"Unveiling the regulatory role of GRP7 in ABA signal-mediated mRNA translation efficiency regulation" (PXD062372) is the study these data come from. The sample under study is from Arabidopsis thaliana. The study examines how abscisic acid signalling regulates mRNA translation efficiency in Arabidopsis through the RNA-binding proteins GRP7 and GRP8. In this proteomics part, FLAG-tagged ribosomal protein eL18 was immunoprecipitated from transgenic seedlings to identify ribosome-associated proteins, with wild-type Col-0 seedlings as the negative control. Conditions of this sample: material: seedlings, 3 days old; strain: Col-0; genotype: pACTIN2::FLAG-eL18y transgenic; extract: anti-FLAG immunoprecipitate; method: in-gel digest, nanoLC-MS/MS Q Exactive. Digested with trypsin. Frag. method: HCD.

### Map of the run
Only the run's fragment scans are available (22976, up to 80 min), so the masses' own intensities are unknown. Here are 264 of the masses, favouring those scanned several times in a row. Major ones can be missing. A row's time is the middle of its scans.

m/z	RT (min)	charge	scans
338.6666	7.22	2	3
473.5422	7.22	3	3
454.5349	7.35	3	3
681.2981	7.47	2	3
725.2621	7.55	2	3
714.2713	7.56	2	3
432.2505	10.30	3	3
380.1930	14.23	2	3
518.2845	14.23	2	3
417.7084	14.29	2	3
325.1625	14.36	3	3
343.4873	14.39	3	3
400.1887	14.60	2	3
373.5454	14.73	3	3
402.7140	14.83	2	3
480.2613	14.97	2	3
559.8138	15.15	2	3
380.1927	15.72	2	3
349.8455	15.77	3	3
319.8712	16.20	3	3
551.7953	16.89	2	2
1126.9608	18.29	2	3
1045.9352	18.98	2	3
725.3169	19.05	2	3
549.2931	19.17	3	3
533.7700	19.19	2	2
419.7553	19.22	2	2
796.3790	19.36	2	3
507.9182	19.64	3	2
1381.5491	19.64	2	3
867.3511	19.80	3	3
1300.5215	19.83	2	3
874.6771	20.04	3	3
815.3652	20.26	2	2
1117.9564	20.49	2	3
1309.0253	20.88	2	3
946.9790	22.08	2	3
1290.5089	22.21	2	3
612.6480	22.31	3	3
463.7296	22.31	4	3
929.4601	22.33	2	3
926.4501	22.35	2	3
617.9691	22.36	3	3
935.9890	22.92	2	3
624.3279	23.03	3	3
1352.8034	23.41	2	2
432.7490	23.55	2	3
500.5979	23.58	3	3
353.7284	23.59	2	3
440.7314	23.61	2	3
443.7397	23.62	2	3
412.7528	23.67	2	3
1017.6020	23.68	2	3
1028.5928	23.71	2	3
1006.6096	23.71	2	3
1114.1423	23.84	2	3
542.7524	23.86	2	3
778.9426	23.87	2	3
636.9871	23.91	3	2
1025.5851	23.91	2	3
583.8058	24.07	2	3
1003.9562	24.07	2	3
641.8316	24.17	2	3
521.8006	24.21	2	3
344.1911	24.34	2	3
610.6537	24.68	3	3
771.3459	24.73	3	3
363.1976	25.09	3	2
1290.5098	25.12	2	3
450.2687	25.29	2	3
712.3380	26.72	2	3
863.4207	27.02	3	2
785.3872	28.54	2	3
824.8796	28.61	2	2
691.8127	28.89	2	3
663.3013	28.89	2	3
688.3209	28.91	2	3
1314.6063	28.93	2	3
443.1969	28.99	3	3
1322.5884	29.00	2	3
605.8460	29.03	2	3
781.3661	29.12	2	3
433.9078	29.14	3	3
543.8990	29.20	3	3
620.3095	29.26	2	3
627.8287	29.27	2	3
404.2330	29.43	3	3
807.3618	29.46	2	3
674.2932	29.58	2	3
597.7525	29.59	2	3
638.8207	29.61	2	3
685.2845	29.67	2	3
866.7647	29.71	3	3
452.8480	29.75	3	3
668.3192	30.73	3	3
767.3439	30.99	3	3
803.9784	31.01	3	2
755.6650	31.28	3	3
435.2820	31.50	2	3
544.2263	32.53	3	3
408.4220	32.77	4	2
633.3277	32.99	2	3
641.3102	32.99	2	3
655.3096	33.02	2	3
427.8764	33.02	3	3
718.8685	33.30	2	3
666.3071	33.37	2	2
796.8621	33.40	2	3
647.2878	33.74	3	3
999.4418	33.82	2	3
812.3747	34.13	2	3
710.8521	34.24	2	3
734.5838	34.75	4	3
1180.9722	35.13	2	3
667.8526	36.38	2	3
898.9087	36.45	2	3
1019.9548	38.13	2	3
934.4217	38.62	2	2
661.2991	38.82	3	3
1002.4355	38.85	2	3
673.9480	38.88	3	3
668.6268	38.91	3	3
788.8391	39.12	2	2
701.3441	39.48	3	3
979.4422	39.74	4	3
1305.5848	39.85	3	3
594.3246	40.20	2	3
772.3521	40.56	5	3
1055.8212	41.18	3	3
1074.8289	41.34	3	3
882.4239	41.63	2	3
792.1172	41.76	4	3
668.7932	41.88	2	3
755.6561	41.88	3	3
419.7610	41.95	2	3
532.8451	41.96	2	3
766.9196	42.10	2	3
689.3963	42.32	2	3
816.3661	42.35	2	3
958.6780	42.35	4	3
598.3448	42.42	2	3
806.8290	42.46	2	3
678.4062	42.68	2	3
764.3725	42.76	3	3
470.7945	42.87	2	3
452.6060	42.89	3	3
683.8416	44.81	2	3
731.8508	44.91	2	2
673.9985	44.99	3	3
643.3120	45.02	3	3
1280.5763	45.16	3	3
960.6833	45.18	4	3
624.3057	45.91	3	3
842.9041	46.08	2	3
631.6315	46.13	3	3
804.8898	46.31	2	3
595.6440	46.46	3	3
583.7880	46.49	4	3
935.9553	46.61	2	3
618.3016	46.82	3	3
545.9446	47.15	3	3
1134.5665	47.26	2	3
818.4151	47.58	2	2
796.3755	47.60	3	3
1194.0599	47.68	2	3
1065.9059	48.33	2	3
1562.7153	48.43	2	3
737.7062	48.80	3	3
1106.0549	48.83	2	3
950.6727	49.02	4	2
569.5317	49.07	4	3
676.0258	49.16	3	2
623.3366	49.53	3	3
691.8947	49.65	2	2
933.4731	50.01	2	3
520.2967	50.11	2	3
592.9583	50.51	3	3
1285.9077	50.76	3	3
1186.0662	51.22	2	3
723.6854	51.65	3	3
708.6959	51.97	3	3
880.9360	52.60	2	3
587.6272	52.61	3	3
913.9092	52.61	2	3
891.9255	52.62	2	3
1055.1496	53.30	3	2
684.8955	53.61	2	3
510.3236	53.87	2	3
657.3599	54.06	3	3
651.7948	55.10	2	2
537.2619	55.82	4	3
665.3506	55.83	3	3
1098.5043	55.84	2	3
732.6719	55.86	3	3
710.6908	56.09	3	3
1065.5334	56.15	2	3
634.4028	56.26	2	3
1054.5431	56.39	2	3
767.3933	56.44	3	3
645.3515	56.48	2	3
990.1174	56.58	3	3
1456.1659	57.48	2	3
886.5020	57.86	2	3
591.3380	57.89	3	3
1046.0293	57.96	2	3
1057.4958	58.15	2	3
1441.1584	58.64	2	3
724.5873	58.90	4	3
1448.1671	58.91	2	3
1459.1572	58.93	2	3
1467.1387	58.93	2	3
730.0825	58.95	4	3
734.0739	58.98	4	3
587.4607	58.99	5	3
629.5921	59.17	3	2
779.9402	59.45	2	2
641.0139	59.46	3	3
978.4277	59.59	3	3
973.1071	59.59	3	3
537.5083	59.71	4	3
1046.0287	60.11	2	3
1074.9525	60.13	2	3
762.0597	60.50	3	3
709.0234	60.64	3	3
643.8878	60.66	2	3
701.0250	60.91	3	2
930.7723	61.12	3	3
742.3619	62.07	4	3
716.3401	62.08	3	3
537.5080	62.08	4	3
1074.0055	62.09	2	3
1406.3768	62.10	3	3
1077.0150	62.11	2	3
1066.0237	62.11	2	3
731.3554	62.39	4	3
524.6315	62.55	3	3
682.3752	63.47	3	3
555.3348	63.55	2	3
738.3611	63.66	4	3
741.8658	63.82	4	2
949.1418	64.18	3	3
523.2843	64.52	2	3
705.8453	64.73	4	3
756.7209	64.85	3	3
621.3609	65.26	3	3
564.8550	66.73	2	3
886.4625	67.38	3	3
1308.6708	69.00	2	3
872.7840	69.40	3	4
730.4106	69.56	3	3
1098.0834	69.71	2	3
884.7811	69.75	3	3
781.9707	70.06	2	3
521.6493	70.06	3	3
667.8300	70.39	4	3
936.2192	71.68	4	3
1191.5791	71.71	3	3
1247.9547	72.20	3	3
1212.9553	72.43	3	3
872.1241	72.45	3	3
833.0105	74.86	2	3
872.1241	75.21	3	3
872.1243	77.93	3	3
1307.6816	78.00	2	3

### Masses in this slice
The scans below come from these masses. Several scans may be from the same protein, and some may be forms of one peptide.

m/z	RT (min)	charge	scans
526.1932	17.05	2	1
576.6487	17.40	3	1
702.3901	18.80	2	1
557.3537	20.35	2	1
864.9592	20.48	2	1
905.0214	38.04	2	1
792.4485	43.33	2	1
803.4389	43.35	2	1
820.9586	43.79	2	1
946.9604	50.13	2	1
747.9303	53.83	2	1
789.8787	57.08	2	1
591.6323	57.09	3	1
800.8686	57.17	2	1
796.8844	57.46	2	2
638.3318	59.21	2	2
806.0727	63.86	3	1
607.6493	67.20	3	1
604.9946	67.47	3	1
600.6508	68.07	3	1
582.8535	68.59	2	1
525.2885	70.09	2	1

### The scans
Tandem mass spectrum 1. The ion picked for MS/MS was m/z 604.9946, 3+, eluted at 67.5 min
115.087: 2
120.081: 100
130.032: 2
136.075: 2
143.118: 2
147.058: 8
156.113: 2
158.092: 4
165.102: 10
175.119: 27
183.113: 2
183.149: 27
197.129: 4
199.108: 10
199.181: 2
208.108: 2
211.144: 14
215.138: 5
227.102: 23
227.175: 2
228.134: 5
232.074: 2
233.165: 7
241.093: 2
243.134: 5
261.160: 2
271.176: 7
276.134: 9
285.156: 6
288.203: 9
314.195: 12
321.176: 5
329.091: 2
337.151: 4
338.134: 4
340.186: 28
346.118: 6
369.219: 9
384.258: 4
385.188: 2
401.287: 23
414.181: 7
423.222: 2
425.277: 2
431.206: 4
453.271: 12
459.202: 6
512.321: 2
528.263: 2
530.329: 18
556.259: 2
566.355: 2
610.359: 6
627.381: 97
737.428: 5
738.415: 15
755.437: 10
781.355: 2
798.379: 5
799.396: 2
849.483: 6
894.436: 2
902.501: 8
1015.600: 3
Proposed sequence: LNGC[Propionamide]PIELFQPEILR
Est. probability: 90%
Peak assignments: 120.08 (imm(F)) | 158.09 (y1-NH3) | 175.12 (y1) | 183.15 (internal PI-CO) | 199.11 (internal PE-CO) | 199.18 (internal IL-CO) | 211.14 (internal PI) | 215.14 (internal IE-CO) | 227.10 (internal PE) | 227.18 (internal IL) | 228.13 (b2) | 232.07 (internal GC[Propionamide]) | 233.17 (internal LF-CO) | 243.13 (internal IE) | 261.16 (internal LF) | 271.18 (y2-NH3) | 276.13 (internal FQ) | 285.16 (b3) | 288.20 (y2) | 314.20 (y5^2) | 340.19 (internal PIE) | 346.12 (internal NGC[Propionamide]) | 369.22 (y6-H2O^2) | 384.26 (y3-NH3) | 385.19 (internal C[Propionamide]PI) | 401.29 (y3) | 431.21 (a4) | 453.27 (internal PIEL) | 459.20 (b4) | 512.32 (y4-H2O) | 528.26 (a5) | 530.33 (y4) | 556.26 (b5) | 610.36 (y5-NH3) | 627.38 (y5) | 737.43 (y6-H2O) | 738.42 (y6-NH3) | 755.44 (y6) | 781.36 (b7-NH3) | 798.38 (b7) | 894.44 (b8-NH3) | 902.50 (y7) | 1015.60 (y8)

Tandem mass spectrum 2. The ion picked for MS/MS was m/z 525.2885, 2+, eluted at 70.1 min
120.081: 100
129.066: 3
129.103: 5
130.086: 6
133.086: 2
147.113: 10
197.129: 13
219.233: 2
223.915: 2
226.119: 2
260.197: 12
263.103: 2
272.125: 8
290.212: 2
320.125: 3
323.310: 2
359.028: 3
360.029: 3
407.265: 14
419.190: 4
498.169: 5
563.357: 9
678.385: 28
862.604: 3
Proposed sequence: unidentified

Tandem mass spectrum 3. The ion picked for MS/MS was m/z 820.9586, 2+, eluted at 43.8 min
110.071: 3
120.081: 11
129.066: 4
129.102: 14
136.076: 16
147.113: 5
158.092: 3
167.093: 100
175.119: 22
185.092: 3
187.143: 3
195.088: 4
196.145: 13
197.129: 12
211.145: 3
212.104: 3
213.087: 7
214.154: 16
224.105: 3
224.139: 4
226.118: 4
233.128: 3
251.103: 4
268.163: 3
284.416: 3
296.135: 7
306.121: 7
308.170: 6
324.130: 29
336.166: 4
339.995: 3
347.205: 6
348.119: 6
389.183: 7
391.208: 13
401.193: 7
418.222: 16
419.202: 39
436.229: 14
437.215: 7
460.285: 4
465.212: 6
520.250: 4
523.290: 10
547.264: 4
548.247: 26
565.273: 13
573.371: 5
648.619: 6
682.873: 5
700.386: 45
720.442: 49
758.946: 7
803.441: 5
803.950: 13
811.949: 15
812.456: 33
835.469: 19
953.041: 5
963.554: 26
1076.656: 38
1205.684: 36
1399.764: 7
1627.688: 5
Proposed sequence: QIH[Carbamidomethyl]EIKDFLLTAR
Est. probability: 90%
Peak assignments: 110.07 (imm(H)) | 120.08 (imm(F)) | 158.09 (y1-NH3) | 175.12 (y1) | 214.15 (a2) | 224.14 (b2-H2O) | 296.14 (internal H[Carbamidomethyl]E-CO) | 306.12 (internal H[Carbamidomethyl]E-H2O) | 308.17 (internal IH[Carbamidomethyl]) | 324.13 (internal H[Carbamidomethyl]E) | 347.21 (y3) | 418.22 (b3-H2O) | 419.20 (b3-NH3) | 436.23 (b3) | 437.22 (internal IH[Carbamidomethyl]E) | 460.29 (y4) | 547.26 (b4-H2O) | 548.25 (b4-NH3) | 565.27 (b4) | 573.37 (y5) | 700.39 (y11^2) | 720.44 (y6) | 811.95 (precursor-H2O^2) | 812.46 (precursor-NH3^2) | 835.47 (y7) | 963.55 (y8) | 1076.66 (y9) | 1205.68 (y10) | 1399.76 (y11)

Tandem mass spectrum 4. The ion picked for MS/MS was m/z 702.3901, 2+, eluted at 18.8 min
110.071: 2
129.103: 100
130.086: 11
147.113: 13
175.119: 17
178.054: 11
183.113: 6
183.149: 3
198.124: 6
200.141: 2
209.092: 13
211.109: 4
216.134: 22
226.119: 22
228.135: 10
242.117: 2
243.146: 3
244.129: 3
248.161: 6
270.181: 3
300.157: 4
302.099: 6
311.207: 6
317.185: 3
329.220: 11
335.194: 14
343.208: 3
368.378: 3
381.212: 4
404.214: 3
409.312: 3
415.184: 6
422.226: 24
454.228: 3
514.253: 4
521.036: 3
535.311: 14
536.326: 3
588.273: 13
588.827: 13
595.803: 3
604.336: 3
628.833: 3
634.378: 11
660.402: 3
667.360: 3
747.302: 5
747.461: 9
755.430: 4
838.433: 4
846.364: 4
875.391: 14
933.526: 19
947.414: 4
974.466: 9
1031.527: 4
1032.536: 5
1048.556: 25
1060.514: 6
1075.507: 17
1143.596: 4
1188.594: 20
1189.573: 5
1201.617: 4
Proposed sequence: INKDGELVISSTK
Est. probability: 99%
Peak assignments: 129.10 (y1-H2O) | 130.09 (y1-NH3) | 147.11 (y1) | 200.14 (a2) | 211.11 (b2-NH3) | 228.14 (b2) | 248.16 (y2) | 300.16 (internal GEL) | 302.10 (internal DGE) | 317.19 (y3-H2O) | 335.19 (y3) | 404.21 (y4-H2O) | 415.18 (internal DGEL) | 422.23 (y4) | 454.23 (b4-NH3) | 535.31 (y5) | 588.83 (y11^2) | 634.38 (y6) | 747.46 (y7) | 933.53 (y9) | 1031.53 (y10-NH3) | 1032.54 (y10-NH3 M+1) | 1048.56 (y10)

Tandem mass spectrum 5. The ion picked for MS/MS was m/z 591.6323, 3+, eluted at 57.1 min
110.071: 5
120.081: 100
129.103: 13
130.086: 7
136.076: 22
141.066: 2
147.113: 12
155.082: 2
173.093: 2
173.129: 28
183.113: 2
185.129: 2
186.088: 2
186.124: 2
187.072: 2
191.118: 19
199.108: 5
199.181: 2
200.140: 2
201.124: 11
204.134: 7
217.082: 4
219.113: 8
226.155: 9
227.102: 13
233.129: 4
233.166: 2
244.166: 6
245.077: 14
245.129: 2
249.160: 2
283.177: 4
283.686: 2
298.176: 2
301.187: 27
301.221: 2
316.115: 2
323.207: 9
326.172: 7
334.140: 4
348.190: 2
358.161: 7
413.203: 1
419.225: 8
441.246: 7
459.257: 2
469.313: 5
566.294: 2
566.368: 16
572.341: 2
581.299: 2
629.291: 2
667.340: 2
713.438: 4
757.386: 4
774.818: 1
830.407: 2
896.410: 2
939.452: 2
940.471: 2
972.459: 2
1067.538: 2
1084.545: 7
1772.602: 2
Proposed sequence: no confident match

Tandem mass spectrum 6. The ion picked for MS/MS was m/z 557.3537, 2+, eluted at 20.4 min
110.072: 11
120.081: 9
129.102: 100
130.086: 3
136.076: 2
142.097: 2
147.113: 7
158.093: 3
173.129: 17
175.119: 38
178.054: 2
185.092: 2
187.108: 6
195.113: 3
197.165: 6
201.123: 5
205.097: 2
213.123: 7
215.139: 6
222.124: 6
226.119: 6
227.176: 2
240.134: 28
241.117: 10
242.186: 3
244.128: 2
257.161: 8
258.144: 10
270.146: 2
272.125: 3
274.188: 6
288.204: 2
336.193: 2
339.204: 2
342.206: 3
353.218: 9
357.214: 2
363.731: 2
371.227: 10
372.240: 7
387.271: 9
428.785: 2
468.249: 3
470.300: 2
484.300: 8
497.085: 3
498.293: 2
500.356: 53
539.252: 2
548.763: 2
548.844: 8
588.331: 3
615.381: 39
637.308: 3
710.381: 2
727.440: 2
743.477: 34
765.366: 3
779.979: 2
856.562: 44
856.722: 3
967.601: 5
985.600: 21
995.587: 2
Proposed sequence: KEIKDILVR
Est. probability: 99%
Peak assignments: 158.09 (y1-NH3) | 175.12 (y1) | 227.18 (internal IL) | 240.13 (b2-H2O) | 241.12 (b2-NH3) | 242.19 (internal IK) | 244.13 (internal KD) | 257.16 (y2-NH3) | 258.14 (b2) | 274.19 (y2) | 353.22 (b3-H2O) | 357.21 (internal IKD) | 363.73 (y6-NH3^2) | 371.23 (b3) | 372.24 (y6^2) | 387.27 (y3) | 428.79 (y7^2) | 470.30 (b8^2) | 484.30 (y8-H2O^2) | 500.36 (y4) | 548.84 (precursor-NH3^2) | 615.38 (y5) | 727.44 (b6) | 743.48 (y6) | 856.56 (y7) | 967.60 (y8-H2O) | 985.60 (y8)

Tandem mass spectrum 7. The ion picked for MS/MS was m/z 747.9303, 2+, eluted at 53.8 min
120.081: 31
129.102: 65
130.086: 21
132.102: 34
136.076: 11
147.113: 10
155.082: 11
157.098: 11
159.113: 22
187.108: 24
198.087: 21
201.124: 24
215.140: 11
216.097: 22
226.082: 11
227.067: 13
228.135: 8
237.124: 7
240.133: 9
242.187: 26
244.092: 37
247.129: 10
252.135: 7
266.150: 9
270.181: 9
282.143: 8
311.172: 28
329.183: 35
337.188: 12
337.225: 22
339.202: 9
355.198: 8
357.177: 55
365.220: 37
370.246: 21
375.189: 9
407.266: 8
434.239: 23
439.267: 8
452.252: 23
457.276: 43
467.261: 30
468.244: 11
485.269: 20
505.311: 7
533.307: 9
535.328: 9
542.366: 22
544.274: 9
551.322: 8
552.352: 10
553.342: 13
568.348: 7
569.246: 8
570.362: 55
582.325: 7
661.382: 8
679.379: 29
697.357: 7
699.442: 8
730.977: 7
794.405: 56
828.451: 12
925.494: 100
Proposed sequence: LKQSLPPGLSVQDL
Est. probability: 99%
Peak assignments: 132.10 (y1) | 242.19 (b2) | 247.13 (y2) | 252.14 (internal PPG) | 311.17 (internal QSL-H2O) | 329.18 (internal QSL) | 355.20 (internal PGLS) | 357.18 (y3-H2O) | 365.22 (internal LPPG) | 370.25 (b3) | 375.19 (y3) | 439.27 (b4-H2O) | 452.25 (internal PPGLS) | 457.28 (b4) | 542.37 (a5) | 551.32 (internal PPGLSV) | 552.35 (b5-H2O) | 553.34 (b5-NH3) | 570.36 (b5) | 582.33 (internal PGLSVQ) | 828.45 (y8) | 925.49 (y9)

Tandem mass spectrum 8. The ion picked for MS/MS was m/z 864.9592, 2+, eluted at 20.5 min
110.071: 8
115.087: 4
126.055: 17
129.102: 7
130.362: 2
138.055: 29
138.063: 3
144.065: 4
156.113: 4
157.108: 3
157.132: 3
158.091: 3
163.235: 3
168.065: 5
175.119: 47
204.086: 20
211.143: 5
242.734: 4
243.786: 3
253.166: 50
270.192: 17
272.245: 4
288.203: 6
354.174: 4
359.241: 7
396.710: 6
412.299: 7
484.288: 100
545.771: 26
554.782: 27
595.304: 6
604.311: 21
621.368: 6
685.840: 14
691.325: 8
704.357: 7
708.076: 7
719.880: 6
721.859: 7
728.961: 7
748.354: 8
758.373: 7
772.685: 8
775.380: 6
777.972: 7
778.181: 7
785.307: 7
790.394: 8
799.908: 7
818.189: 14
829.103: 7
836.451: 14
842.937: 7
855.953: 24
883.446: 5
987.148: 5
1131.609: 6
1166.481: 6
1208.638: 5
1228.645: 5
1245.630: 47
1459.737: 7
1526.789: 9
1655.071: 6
Proposed sequence: IRVN[Deamidated]GGGHTSQVYAIR
Est. probability: 99%
Peak assignments: 110.07 (imm(H)) | 157.11 (y1-H2O) | 158.09 (y1-NH3) | 175.12 (y1) | 253.17 (b2-NH3) | 270.19 (b2) | 288.20 (y2) | 359.24 (y3) | 396.71 (b8^2) | 484.29 (b4) | 545.77 (b11-H2O^2) | 554.78 (b11^2) | 595.30 (b12-H2O^2) | 604.31 (b12^2) | 621.37 (y5) | 685.84 (b13^2) | 721.86 (y14-NH3^2) | 775.38 (b8-NH3) | 799.91 (y15-NH3^2) | 836.45 (y7) | 855.95 (precursor-H2O^2) | 1131.61 (y10) | 1245.63 (y12) | 1459.74 (y14)

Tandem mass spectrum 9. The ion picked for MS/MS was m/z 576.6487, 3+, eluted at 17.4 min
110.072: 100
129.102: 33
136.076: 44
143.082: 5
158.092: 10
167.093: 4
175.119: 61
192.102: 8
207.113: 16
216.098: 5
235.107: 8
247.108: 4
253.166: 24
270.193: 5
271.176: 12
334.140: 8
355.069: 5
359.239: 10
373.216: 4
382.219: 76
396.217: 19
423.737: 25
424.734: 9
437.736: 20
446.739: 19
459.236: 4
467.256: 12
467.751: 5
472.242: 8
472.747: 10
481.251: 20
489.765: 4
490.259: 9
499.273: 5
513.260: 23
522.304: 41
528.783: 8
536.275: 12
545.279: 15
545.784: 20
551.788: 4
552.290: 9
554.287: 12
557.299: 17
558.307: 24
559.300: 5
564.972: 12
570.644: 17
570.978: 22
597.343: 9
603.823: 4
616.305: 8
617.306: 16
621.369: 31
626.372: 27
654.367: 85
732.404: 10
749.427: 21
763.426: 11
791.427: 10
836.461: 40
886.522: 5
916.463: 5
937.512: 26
Relative to scan 8, this peptide measures about 0.98 Da lighter. The peaks in common include that scan's b2, y1, y3, y5 and y7. Moved by the same mass, divided by the ion's charge: scan 8's b8^2 to 396.22, b11^2 to 554.29, b12^2 to 603.82.
Proposed sequence: IRVNGGGHTSQVYAIR
Est. probability: 99%
Peak assignments: 110.07 (imm(H)) | 136.08 (imm(Y)) | 158.09 (y1-NH3) | 175.12 (y1) | 207.11 (internal YA-CO) | 216.10 (internal SQ) | 235.11 (internal YA) | 253.17 (b2-NH3) | 270.19 (b2) | 271.18 (y2-NH3) | 359.24 (y3) | 396.22 (b8^2) | 437.74 (b9-H2O^2) | 446.74 (b9^2) | 481.25 (b10-H2O^2) | 490.26 (b10^2) | 522.30 (y4) | 528.78 (y9-H2O^2) | 545.28 (b11-H2O^2) | 545.78 (b11-H2O^2 M+1) | 554.29 (b11^2) | 557.30 (y10-H2O^2) | 570.64 (precursor-H2O^3) | 570.98 (precursor-NH3^3) | 597.34 (b6) | 603.82 (b12^2) | 621.37 (y5) | 626.37 (a7) | 654.37 (b7) | 732.40 (y6-NH3) | 749.43 (y6) | 791.43 (b8) | 836.46 (y7) | 937.51 (y8)

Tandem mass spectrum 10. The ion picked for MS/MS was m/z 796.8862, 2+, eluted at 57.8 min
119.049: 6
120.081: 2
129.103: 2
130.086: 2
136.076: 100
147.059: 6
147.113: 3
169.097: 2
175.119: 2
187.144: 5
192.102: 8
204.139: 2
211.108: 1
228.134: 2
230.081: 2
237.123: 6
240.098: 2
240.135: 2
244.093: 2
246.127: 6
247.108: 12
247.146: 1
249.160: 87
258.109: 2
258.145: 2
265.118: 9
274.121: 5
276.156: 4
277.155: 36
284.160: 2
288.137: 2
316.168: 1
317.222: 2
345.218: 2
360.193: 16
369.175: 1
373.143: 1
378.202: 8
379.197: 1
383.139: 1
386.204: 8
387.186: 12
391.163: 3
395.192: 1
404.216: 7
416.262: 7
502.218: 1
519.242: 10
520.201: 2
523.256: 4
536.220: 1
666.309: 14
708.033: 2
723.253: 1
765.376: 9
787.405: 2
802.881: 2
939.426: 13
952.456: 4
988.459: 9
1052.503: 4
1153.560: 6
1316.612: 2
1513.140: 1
Proposed sequence: YLYTLC[Propionamide]VFDQEK
Est. probability: 90%
Peak assignments: 120.08 (imm(F)) | 129.10 (y1-H2O) | 130.09 (y1-NH3) | 136.08 (imm(Y)) | 147.11 (y1) | 237.12 (internal YT-CO) | 240.10 (internal QE-H2O) | 244.09 (internal DQ) | 246.13 (internal C[Propionamide]V-CO) | 247.11 (internal YT-H2O) | 247.15 (internal VF) | 249.16 (a2) | 258.11 (internal QE) | 258.15 (y2-H2O) | 265.12 (internal YT) | 274.12 (internal C[Propionamide]V) | 276.16 (y2) | 277.16 (b2) | 288.14 (internal LC[Propionamide]) | 360.19 (internal LYT-H2O) | 378.20 (internal LYT) | 386.20 (y3-H2O) | 387.19 (y3-NH3) | 391.16 (internal FDQ) | 404.22 (y3) | 502.22 (y4-NH3) | 519.24 (y4) | 520.20 (internal FDQE) | 523.26 (b4-H2O) | 536.22 (internal C[Propionamide]VFD) | 666.31 (y5) | 765.38 (y6) | 939.43 (y7) | 1052.50 (y8) | 1153.56 (y9) | 1316.61 (y10)

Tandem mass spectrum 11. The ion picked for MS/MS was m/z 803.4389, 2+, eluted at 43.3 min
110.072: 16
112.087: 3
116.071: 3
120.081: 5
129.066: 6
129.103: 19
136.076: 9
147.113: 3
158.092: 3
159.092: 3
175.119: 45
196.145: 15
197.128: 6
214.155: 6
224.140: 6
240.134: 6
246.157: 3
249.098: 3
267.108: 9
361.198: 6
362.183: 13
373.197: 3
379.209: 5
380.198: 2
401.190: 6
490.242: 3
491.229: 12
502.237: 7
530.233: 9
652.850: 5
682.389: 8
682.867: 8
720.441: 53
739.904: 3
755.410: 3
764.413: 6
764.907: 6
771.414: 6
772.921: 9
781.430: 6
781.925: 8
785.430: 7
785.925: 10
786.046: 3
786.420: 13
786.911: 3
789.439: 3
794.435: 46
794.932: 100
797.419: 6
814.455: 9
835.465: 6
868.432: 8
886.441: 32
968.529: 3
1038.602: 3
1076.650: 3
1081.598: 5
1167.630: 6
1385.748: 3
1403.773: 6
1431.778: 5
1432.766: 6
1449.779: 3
Compared with scan 3, this peptide measures about 35.04 Da lighter. Recurring here: that scan's y1, y6, y7 and y9. Moved by the same mass, divided by the ion's charge: scan 3's b4 to 530.23, y11^2 to 682.87.
Proposed sequence: QIHEIKDFLLTAR + a sodium ion in place of a proton (+21.982 Da) (site open)
Est. probability: 90%
Peak assignments: 110.07 (imm(H)) | 112.09 (imm(R-NH3)) | 120.08 (imm(F)) | 158.09 (y1-NH3) | 175.12 (y1) | 214.16 (a2) | 224.14 (b2-H2O) | 246.16 (y2) | 361.20 (b3-H2O) | 362.18 (b3-NH3) | 379.21 (b3) | 502.24 (a4) | 530.23 (b4) | 682.87 (y11^2) | 720.44 (y6) | 771.41 (b6) | 794.44 (precursor-H2O^2) | 794.93 (precursor-NH3^2) | 835.47 (y7) | 868.43 (b7-H2O) | 886.44 (b7) | 1076.65 (y9) | 1403.77 (a12) | 1431.78 (b12)

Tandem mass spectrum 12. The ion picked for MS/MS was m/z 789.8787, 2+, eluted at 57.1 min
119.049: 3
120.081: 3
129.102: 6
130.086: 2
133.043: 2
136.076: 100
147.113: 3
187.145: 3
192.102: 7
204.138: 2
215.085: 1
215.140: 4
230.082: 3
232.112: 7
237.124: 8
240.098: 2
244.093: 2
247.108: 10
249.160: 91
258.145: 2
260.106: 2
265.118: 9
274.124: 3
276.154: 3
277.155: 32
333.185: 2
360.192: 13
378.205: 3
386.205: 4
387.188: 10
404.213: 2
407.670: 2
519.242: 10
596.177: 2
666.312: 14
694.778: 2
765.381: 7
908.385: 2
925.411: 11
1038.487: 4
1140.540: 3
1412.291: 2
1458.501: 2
Compared with scan 10, this peptide measures about 14.02 Da lighter. Shared peaks include scan 10's b2, y1, y2, y3, y4, y5 and y6. Shifted by that mass: scan 10's y7 to 925.41, y8 to 1038.49.
Proposed sequence: YLYTLC[Carbamidomethyl]VFDQEK
Est. probability: 85%
Other possibilities: YLTYLC[Carbamidomethyl]VFDQEK [10%]
These differ by one swap of neighbours.
Peak assignments (first sequence): 120.08 (imm(F)) | 129.10 (y1-H2O) | 130.09 (y1-NH3) | 133.04 (imm(C(cam))) | 136.08 (imm(Y)) | 147.11 (y1) | 187.15 (internal TL-CO) | 215.14 (internal TL) | 232.11 (internal C[Carbamidomethyl]V-CO) | 237.12 (internal YT-CO) | 244.09 (internal DQ) | 247.11 (internal YT-H2O) | 249.16 (a2) | 258.15 (y2-H2O) | 260.11 (internal C[Carbamidomethyl]V) | 265.12 (internal YT) | 274.12 (internal LC[Carbamidomethyl]) | 276.15 (y2) | 277.16 (b2) | 360.19 (internal LYT-H2O) | 378.21 (internal LYT) | 386.21 (y3-H2O) | 387.19 (y3-NH3) | 404.21 (y3) | 519.24 (y4) | 666.31 (y5) | 765.38 (y6) | 908.39 (y7-NH3) | 925.41 (y7) | 1038.49 (y8)

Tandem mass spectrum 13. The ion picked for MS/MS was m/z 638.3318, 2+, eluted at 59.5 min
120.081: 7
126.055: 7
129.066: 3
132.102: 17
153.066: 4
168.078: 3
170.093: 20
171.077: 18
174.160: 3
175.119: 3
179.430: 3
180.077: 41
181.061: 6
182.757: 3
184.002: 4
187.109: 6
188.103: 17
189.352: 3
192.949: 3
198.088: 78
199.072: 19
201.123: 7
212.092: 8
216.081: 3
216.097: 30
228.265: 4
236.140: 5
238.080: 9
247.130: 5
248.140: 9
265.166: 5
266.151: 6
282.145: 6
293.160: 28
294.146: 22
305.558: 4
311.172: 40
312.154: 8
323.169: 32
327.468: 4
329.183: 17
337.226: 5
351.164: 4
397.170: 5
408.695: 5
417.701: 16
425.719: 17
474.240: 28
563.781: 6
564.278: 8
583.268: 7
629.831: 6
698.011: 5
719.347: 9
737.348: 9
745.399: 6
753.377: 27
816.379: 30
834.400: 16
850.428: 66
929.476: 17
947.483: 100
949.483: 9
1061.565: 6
Proposed sequence: QSLPPGLSVQDL with a sodium ion in place of a proton (+21.982 Da) (unlocalised)
Est. probability: 90%
Peak assignments: 132.10 (y1) | 187.11 (internal SV) | 188.10 (a2) | 198.09 (b2-H2O) | 199.07 (b2-NH3) | 201.12 (internal SL) | 216.10 (b2) | 311.17 (b3-H2O) | 312.15 (b3-NH3) | 329.18 (b3) | 397.17 (y3) | 583.27 (y5) | 753.38 (y7) | 850.43 (y8) | 929.48 (y9-H2O) | 947.48 (y9)

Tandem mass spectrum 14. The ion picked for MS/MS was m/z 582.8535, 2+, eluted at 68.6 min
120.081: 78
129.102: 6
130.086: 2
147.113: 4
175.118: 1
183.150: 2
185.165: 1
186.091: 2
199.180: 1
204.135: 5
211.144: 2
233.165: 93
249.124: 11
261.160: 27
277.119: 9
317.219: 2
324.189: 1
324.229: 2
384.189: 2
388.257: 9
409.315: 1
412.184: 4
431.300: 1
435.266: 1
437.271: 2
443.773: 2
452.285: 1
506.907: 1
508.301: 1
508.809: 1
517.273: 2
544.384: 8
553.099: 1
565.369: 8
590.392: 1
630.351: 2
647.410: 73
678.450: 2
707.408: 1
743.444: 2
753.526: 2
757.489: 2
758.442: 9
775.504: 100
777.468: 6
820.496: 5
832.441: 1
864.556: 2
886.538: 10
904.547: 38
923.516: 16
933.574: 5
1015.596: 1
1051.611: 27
Proposed sequence: no reliable match

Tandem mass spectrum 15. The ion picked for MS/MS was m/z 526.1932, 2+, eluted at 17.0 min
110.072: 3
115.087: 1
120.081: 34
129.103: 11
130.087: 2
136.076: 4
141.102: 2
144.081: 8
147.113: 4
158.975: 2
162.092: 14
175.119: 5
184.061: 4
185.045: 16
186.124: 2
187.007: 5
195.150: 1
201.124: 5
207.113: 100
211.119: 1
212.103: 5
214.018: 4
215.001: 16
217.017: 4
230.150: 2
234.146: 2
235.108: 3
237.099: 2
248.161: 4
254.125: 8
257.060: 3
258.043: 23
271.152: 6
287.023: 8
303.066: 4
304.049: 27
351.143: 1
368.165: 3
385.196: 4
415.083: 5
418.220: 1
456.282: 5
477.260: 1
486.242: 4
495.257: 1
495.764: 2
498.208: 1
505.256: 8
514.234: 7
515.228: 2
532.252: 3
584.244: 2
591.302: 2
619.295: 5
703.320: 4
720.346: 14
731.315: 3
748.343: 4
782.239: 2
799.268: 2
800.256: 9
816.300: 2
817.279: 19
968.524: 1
Proposed sequence: none found

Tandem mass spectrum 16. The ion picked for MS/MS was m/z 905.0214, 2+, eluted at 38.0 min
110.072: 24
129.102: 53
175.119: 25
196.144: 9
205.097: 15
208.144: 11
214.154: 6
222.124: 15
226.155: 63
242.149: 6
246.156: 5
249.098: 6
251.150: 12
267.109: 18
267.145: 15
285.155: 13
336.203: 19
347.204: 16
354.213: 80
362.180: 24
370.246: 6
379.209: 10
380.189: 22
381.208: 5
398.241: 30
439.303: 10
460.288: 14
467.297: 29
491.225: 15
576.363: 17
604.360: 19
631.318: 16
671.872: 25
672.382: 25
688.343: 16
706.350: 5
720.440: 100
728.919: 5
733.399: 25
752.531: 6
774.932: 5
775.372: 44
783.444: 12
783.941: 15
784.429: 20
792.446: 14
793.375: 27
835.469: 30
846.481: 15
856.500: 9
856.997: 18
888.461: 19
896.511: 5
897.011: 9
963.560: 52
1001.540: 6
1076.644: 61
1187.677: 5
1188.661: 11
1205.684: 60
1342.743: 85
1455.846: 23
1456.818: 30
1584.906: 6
Relative to scan 3, the neutral mass is about 168.13 Da heavier. Recurring here: scan 3's y1, y3, y4, y6, y7, y8, y9 and y10. Shifted by that mass: scan 3's b3 to 604.36 (b5 here), b4 to 733.40 (b6 here).
Proposed sequence: PKQIHEIKDFLLTAR
Est. probability: 99%
Peak assignments: 110.07 (imm(H)) | 175.12 (y1) | 208.14 (b2-H2O) | 214.15 (internal QI-CO) | 226.16 (b2) | 242.15 (internal QI) | 246.16 (y2) | 249.10 (internal HE-H2O) | 251.15 (internal IH) | 267.11 (internal HE) | 336.20 (b3-H2O) | 347.20 (y3) | 354.21 (b3) | 370.25 (internal KQI) | 379.21 (internal QIH) | 439.30 (a4) | 460.29 (y4) | 467.30 (b4) | 576.36 (a5) | 604.36 (b5) | 671.87 (y11^2) | 720.44 (y6) | 733.40 (b6) | 783.44 (y13-H2O^2) | 783.94 (y13-NH3^2) | 792.45 (y13^2) | 835.47 (y7) | 846.48 (b7) | 856.50 (y14^2) | 857.00 (y14^2 M+1) | 896.51 (precursor-NH3^2) | 897.01 (precursor-NH3^2 M+1) | 963.56 (y8) | 1076.64 (y9) | 1187.68 (y10-H2O) | 1188.66 (y10-NH3) | 1205.68 (y10) | 1342.74 (y11) | 1455.85 (y12)

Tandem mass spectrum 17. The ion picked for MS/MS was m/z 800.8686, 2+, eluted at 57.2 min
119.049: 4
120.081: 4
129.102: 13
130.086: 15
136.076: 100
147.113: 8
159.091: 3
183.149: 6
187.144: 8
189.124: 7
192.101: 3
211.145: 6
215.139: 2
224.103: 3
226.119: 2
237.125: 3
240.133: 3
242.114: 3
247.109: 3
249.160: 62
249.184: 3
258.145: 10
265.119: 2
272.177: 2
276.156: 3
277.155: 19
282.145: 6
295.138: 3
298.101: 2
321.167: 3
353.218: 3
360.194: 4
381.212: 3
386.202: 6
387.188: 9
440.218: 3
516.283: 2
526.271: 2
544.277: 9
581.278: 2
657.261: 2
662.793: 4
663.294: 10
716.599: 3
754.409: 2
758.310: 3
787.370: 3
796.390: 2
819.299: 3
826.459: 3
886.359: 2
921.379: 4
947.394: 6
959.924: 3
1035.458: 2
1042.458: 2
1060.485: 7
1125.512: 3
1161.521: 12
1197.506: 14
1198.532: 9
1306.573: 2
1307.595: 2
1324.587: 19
Relative to scan 12, this peptide measures about 21.98 Da heavier. Shared peaks include scan 12's b2, y1 and y2. Shifted by that mass: that scan's y7 to 947.39, y8 to 1060.49.
Proposed sequence: YLYTLC[Carbamidomethyl]VFDQEK, carrying a sodium ion in place of a proton (+21.982 Da) at an undetermined site
Est. probability: 90%
Peak assignments: 120.08 (imm(F)) | 129.10 (y1-H2O) | 130.09 (y1-NH3) | 136.08 (imm(Y)) | 147.11 (y1) | 187.14 (internal TL-CO) | 215.14 (internal TL) | 237.13 (internal YT-CO) | 247.11 (internal YT-H2O) | 249.16 (a2) | 258.15 (y2-H2O) | 265.12 (internal YT) | 276.16 (y2) | 277.16 (b2) | 386.20 (y3-H2O) | 387.19 (y3-NH3) | 440.22 (b3) | 662.79 (y10^2) | 947.39 (y7) | 1042.46 (y8-H2O) | 1060.49 (y8) | 1161.52 (y9) | 1306.57 (y10-H2O) | 1324.59 (y10)

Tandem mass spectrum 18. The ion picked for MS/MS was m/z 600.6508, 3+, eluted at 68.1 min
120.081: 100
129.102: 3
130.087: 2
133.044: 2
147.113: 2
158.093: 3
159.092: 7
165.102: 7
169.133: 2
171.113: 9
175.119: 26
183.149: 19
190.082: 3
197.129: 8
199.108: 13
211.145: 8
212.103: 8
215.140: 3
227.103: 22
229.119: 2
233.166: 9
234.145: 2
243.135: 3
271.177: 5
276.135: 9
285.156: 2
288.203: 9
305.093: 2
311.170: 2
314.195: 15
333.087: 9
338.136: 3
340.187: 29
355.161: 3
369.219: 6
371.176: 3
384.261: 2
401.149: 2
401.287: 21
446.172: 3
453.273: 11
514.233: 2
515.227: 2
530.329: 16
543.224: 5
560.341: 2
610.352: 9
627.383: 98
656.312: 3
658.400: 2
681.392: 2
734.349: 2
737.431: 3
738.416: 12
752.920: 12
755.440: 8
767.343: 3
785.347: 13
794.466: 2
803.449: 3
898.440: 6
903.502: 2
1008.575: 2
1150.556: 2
Against scan 1, this peptide measures about 13.03 Da lighter. The peaks in common include scan 1's y1, y2, y3, y4, y5, y5^2 and y6. Moved by the same mass: scan 1's b4 to 446.17, b5 to 543.22, b7 to 785.35.
Proposed sequence: LN[Deamidated]GC[Carbamidomethyl]PIELFQPEILR
Est. probability: 98%
Peak assignments: 120.08 (imm(F)) | 133.04 (imm(C(cam))) | 158.09 (y1-NH3) | 175.12 (y1) | 183.15 (internal PI-CO) | 199.11 (internal PE-CO) | 211.15 (internal PI) | 215.14 (internal IE-CO) | 227.10 (internal PE) | 229.12 (b2) | 243.14 (internal IE) | 271.18 (y2-NH3) | 276.14 (internal FQ) | 288.20 (y2) | 314.20 (y5^2) | 333.09 (internal N[Deamidated]GC[Carbamidomethyl]) | 340.19 (internal PIE) | 355.16 (internal QPE) | 369.22 (y6-H2O^2) | 371.18 (internal C[Carbamidomethyl]PI) | 384.26 (y3-NH3) | 401.29 (y3) | 446.17 (b4) | 453.27 (internal PIEL) | 515.23 (a5) | 530.33 (y4) | 543.22 (b5) | 610.35 (y5-NH3) | 627.38 (y5) | 656.31 (b6) | 737.43 (y6-H2O) | 738.42 (y6-NH3) | 755.44 (y6) | 767.34 (b7-H2O) | 785.35 (b7) | 898.44 (b8)

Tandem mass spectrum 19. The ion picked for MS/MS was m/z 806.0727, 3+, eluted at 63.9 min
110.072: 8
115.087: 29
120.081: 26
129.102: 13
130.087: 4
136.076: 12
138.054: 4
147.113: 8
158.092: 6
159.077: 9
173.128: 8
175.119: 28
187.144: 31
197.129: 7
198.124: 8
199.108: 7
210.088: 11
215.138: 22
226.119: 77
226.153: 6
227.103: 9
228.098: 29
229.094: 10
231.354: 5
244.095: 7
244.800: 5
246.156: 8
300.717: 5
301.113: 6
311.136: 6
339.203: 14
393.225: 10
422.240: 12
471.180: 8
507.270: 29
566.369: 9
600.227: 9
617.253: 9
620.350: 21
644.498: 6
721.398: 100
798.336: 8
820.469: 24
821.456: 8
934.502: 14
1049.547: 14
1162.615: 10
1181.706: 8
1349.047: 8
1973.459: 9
Proposed sequence: ASSAGNEPTPQITLDNVTLNFAR
Est. probability: 99%
Peak assignments: 120.08 (imm(F)) | 158.09 (y1-NH3) | 159.08 (b2) | 175.12 (y1) | 187.14 (internal IT-CO) | 197.13 (internal IT-H2O) | 198.12 (internal PQ-CO) | 199.11 (internal PT) | 215.14 (internal IT) | 226.12 (internal PQ) | 227.10 (internal EP) | 228.10 (b3-H2O) | 244.10 (internal NE) | 246.16 (y2) | 301.11 (internal GNE) | 339.20 (internal PQI) | 393.23 (y3) | 471.18 (b6-NH3) | 507.27 (y4) | 600.23 (b7-NH3) | 617.25 (b7) | 620.35 (y5) | 721.40 (y6) | 820.47 (y7) | 934.50 (y8) | 1049.55 (y9) | 1162.62 (y10)

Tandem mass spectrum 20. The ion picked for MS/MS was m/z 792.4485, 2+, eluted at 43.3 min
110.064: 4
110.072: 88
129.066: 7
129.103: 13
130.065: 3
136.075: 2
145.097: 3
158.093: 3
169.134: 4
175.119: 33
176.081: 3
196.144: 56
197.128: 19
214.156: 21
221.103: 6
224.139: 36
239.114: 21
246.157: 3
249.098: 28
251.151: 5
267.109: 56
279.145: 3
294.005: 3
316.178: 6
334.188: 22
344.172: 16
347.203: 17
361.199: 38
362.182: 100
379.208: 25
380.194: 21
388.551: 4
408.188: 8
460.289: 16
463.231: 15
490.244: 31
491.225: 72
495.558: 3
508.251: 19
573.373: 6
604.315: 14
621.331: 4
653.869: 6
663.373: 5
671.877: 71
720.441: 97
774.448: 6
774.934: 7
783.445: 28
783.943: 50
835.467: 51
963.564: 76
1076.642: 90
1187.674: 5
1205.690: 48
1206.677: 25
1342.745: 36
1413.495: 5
Compared with scan 3, this peptide measures about 57.02 Da lighter. The peaks in common include that scan's y3, y4, y5, y6, y7, y8, y9 and y10. Shifted by that mass, divided by the ion's charge: that scan's b3 to 379.21, b4 to 508.25, y11 to 1342.75, y11^2 to 671.88.
Proposed sequence: QIHEIKDFLLTAR
Est. probability: 99%
Peak assignments: 110.07 (imm(H)) | 158.09 (y1-NH3) | 175.12 (y1) | 214.16 (a2) | 224.14 (b2-H2O) | 239.11 (internal HE-CO) | 246.16 (y2) | 249.10 (internal HE-H2O) | 251.15 (internal IH) | 267.11 (internal HE) | 347.20 (y3) | 361.20 (b3-H2O) | 362.18 (b3-NH3) | 379.21 (b3) | 380.19 (internal IHE) | 460.29 (y4) | 490.24 (b4-H2O) | 491.23 (b4-NH3) | 508.25 (b4) | 573.37 (y5) | 604.32 (b5-NH3) | 621.33 (b5) | 671.88 (y11^2) | 720.44 (y6) | 783.45 (precursor-H2O^2) | 783.94 (precursor-NH3^2) | 835.47 (y7) | 963.56 (y8) | 1076.64 (y9) | 1187.67 (y10-H2O) | 1205.69 (y10) | 1342.75 (y11)

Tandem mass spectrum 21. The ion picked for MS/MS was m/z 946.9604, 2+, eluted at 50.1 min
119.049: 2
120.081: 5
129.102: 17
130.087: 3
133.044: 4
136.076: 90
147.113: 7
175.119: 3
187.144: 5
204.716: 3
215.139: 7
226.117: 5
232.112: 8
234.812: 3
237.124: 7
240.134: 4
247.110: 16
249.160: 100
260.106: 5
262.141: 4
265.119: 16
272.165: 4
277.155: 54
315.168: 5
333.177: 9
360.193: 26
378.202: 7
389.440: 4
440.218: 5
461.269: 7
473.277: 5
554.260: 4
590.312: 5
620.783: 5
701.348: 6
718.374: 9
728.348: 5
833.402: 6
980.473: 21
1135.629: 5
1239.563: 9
Relative to scan 12, this peptide measures about 314.16 Da heavier. Recurring here: scan 12's b2 and y1. Shifted by that mass: scan 12's y2 to 590.31 (y5 here), y3 to 718.37 (y6 here), y4 to 833.40 (y7 here), y5 to 980.47 (y8 here), y7 to 1239.56 (y10 here).
Proposed sequence: YLYTLC[Carbamidomethyl]VFDQEKADK
Est. probability: 99%
Peak assignments: 120.08 (imm(F)) | 129.10 (y1-H2O) | 130.09 (y1-NH3) | 133.04 (imm(C(cam))) | 136.08 (imm(Y)) | 147.11 (y1) | 187.14 (internal TL-CO) | 215.14 (internal TL) | 232.11 (internal C[Carbamidomethyl]V-CO) | 237.12 (internal YT-CO) | 247.11 (internal YT-H2O) | 249.16 (a2) | 260.11 (internal C[Carbamidomethyl]V) | 262.14 (y2) | 265.12 (internal YT) | 277.16 (b2) | 315.17 (y3-H2O) | 333.18 (y3) | 360.19 (internal LYT-H2O) | 378.20 (internal LYT) | 440.22 (b3) | 461.27 (y4) | 590.31 (y5) | 701.35 (y6-NH3) | 718.37 (y6) | 833.40 (y7) | 980.47 (y8) | 1239.56 (y10)

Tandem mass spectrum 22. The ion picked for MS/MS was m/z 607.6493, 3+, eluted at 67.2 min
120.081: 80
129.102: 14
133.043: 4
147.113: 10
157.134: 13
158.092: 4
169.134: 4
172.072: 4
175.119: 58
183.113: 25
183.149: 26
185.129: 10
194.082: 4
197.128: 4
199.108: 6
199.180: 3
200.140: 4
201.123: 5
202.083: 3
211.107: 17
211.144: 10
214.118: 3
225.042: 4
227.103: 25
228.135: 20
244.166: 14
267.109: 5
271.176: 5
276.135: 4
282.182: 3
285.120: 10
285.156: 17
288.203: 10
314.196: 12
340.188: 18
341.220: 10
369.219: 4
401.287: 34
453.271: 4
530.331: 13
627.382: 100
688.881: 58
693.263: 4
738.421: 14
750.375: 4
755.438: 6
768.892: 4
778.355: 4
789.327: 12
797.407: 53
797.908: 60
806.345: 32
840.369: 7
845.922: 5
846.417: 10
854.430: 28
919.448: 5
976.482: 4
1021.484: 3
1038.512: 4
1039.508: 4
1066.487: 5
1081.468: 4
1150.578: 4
Against scan 1, this peptide measures about 7.96 Da heavier. Shared peaks include that scan's b3, y1, y2, y3, y4, y5, y5^2 and y6. Moved by the same mass: that scan's b7 to 806.35.
Proposed sequence: LNGC[Carbamidomethyl]PIELFQPEILR plus a sodium ion in place of a proton (+21.982 Da), site not determined
Est. probability: 90%
Peak assignments: 120.08 (imm(F)) | 133.04 (imm(C(cam))) | 158.09 (y1-NH3) | 172.07 (internal NG) | 175.12 (y1) | 183.15 (internal PI-CO) | 199.11 (internal PE-CO) | 200.14 (a2) | 211.11 (b2-NH3) | 211.14 (internal PI) | 227.10 (internal PE) | 228.14 (b2) | 271.18 (y2-NH3) | 276.14 (internal FQ) | 285.16 (b3) | 288.20 (y2) | 314.20 (y5^2) | 340.19 (internal PEI) | 369.22 (y6-H2O^2) | 401.29 (y3) | 453.27 (internal PEIL) | 530.33 (y4) | 627.38 (y5) | 688.88 (y11^2) | 738.42 (y6-NH3) | 750.38 (internal PIE[Cation:Na]LFQ) | 755.44 (y6) | 768.89 (y12^2) | 778.36 (a7) | 789.33 (b7-NH3) | 797.41 (y13^2) | 797.91 (y13^2 M+1) | 806.35 (b7) | 845.92 (y14-NH3^2) | 846.42 (y14-NH3^2 M+1) | 854.43 (y14^2) | 1038.51 (a9) | 1039.51 (a9 M+1) | 1066.49 (b9)

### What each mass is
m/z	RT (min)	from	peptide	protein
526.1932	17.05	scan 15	no label	-
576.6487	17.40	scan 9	IRVNGGGHTSQVYAIR	RPS16A (or a close relative)
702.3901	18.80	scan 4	INKDGELVISSTK	Prokaryotic-type class I peptide chain release factors domain-containing protein (A0A178W3I9)
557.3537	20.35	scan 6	KEIKDILVR	RPS16A (or a close relative)
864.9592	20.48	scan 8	IRVN[Deamidated]GGGHTSQVYAIR	RPS16A (or a close relative)
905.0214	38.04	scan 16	PKQIHEIKDFLLTAR	RPL38A
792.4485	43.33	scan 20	QIHEIKDFLLTAR	RPL38A
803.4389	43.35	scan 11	QIHEIKDFLLTAR plus a sodium ion in place of a proton (+21.982 Da), site not determined	RPL38A
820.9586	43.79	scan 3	QIH[Carbamidomethyl]EIKDFLLTAR	RPL38A
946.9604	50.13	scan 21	YLYTLC[Carbamidomethyl]VFDQEKADK	RPL38A
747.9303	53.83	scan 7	LKQSLPPGLSVQDL	RPL38A
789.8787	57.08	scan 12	YLYTLC[Carbamidomethyl]VFDQEK	RPL38A
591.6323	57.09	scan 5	no label	-
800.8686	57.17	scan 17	YLYTLC[Carbamidomethyl]VFDQEK with a sodium ion in place of a proton (+21.982 Da) (unlocalised)	RPL38A
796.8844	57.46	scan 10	YLYTLC[Propionamide]VFDQEK	RPL38A
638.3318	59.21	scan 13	QSLPPGLSVQDL, carrying a sodium ion in place of a proton (+21.982 Da) at an undetermined site	RPL38A
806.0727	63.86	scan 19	ASSAGNEPTPQITLDNVTLNFAR	Prokaryotic-type class I peptide chain release factors domain-containing protein (A0A178W3I9)
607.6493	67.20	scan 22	LNGC[Carbamidomethyl]PIELFQPEILR and a sodium ion in place of a proton (+21.982 Da), position not fixed by the fragments	RPS16A (or a close relative)
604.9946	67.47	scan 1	LNGC[Propionamide]PIELFQPEILR	RPS16A (or a close relative)
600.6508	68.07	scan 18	LN[Deamidated]GC[Carbamidomethyl]PIELFQPEILR	RPS16A (or a close relative)
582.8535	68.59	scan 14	no label	-
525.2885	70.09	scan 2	no label	-

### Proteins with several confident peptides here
- Scans 1, 6, 8, 9, 18 and 22: 3 peptides of Small ribosomal subunit protein uS9z (RPS16A, Q9SK22). These scans cover residues 34-48, 70-85 and 106-114 of its 146 residues. Each could also come from a close relative.
- Scans 3, 7, 10, 11, 12, 13, 16, 17, 20 and 21: 6 peptides of Large ribosomal subunit protein eL38z/eL38y (RPL38A, O22860). These scans cover residues 2-16 and 41-69 of its 69 residues.
- Scans 4 and 19: 2 peptides of Prokaryotic-type class I peptide chain release factors domain-containing protein (AXX17_At1g56150, A0A178W3I9). These scans cover residues 88-110 and 154-166 of its 236 residues.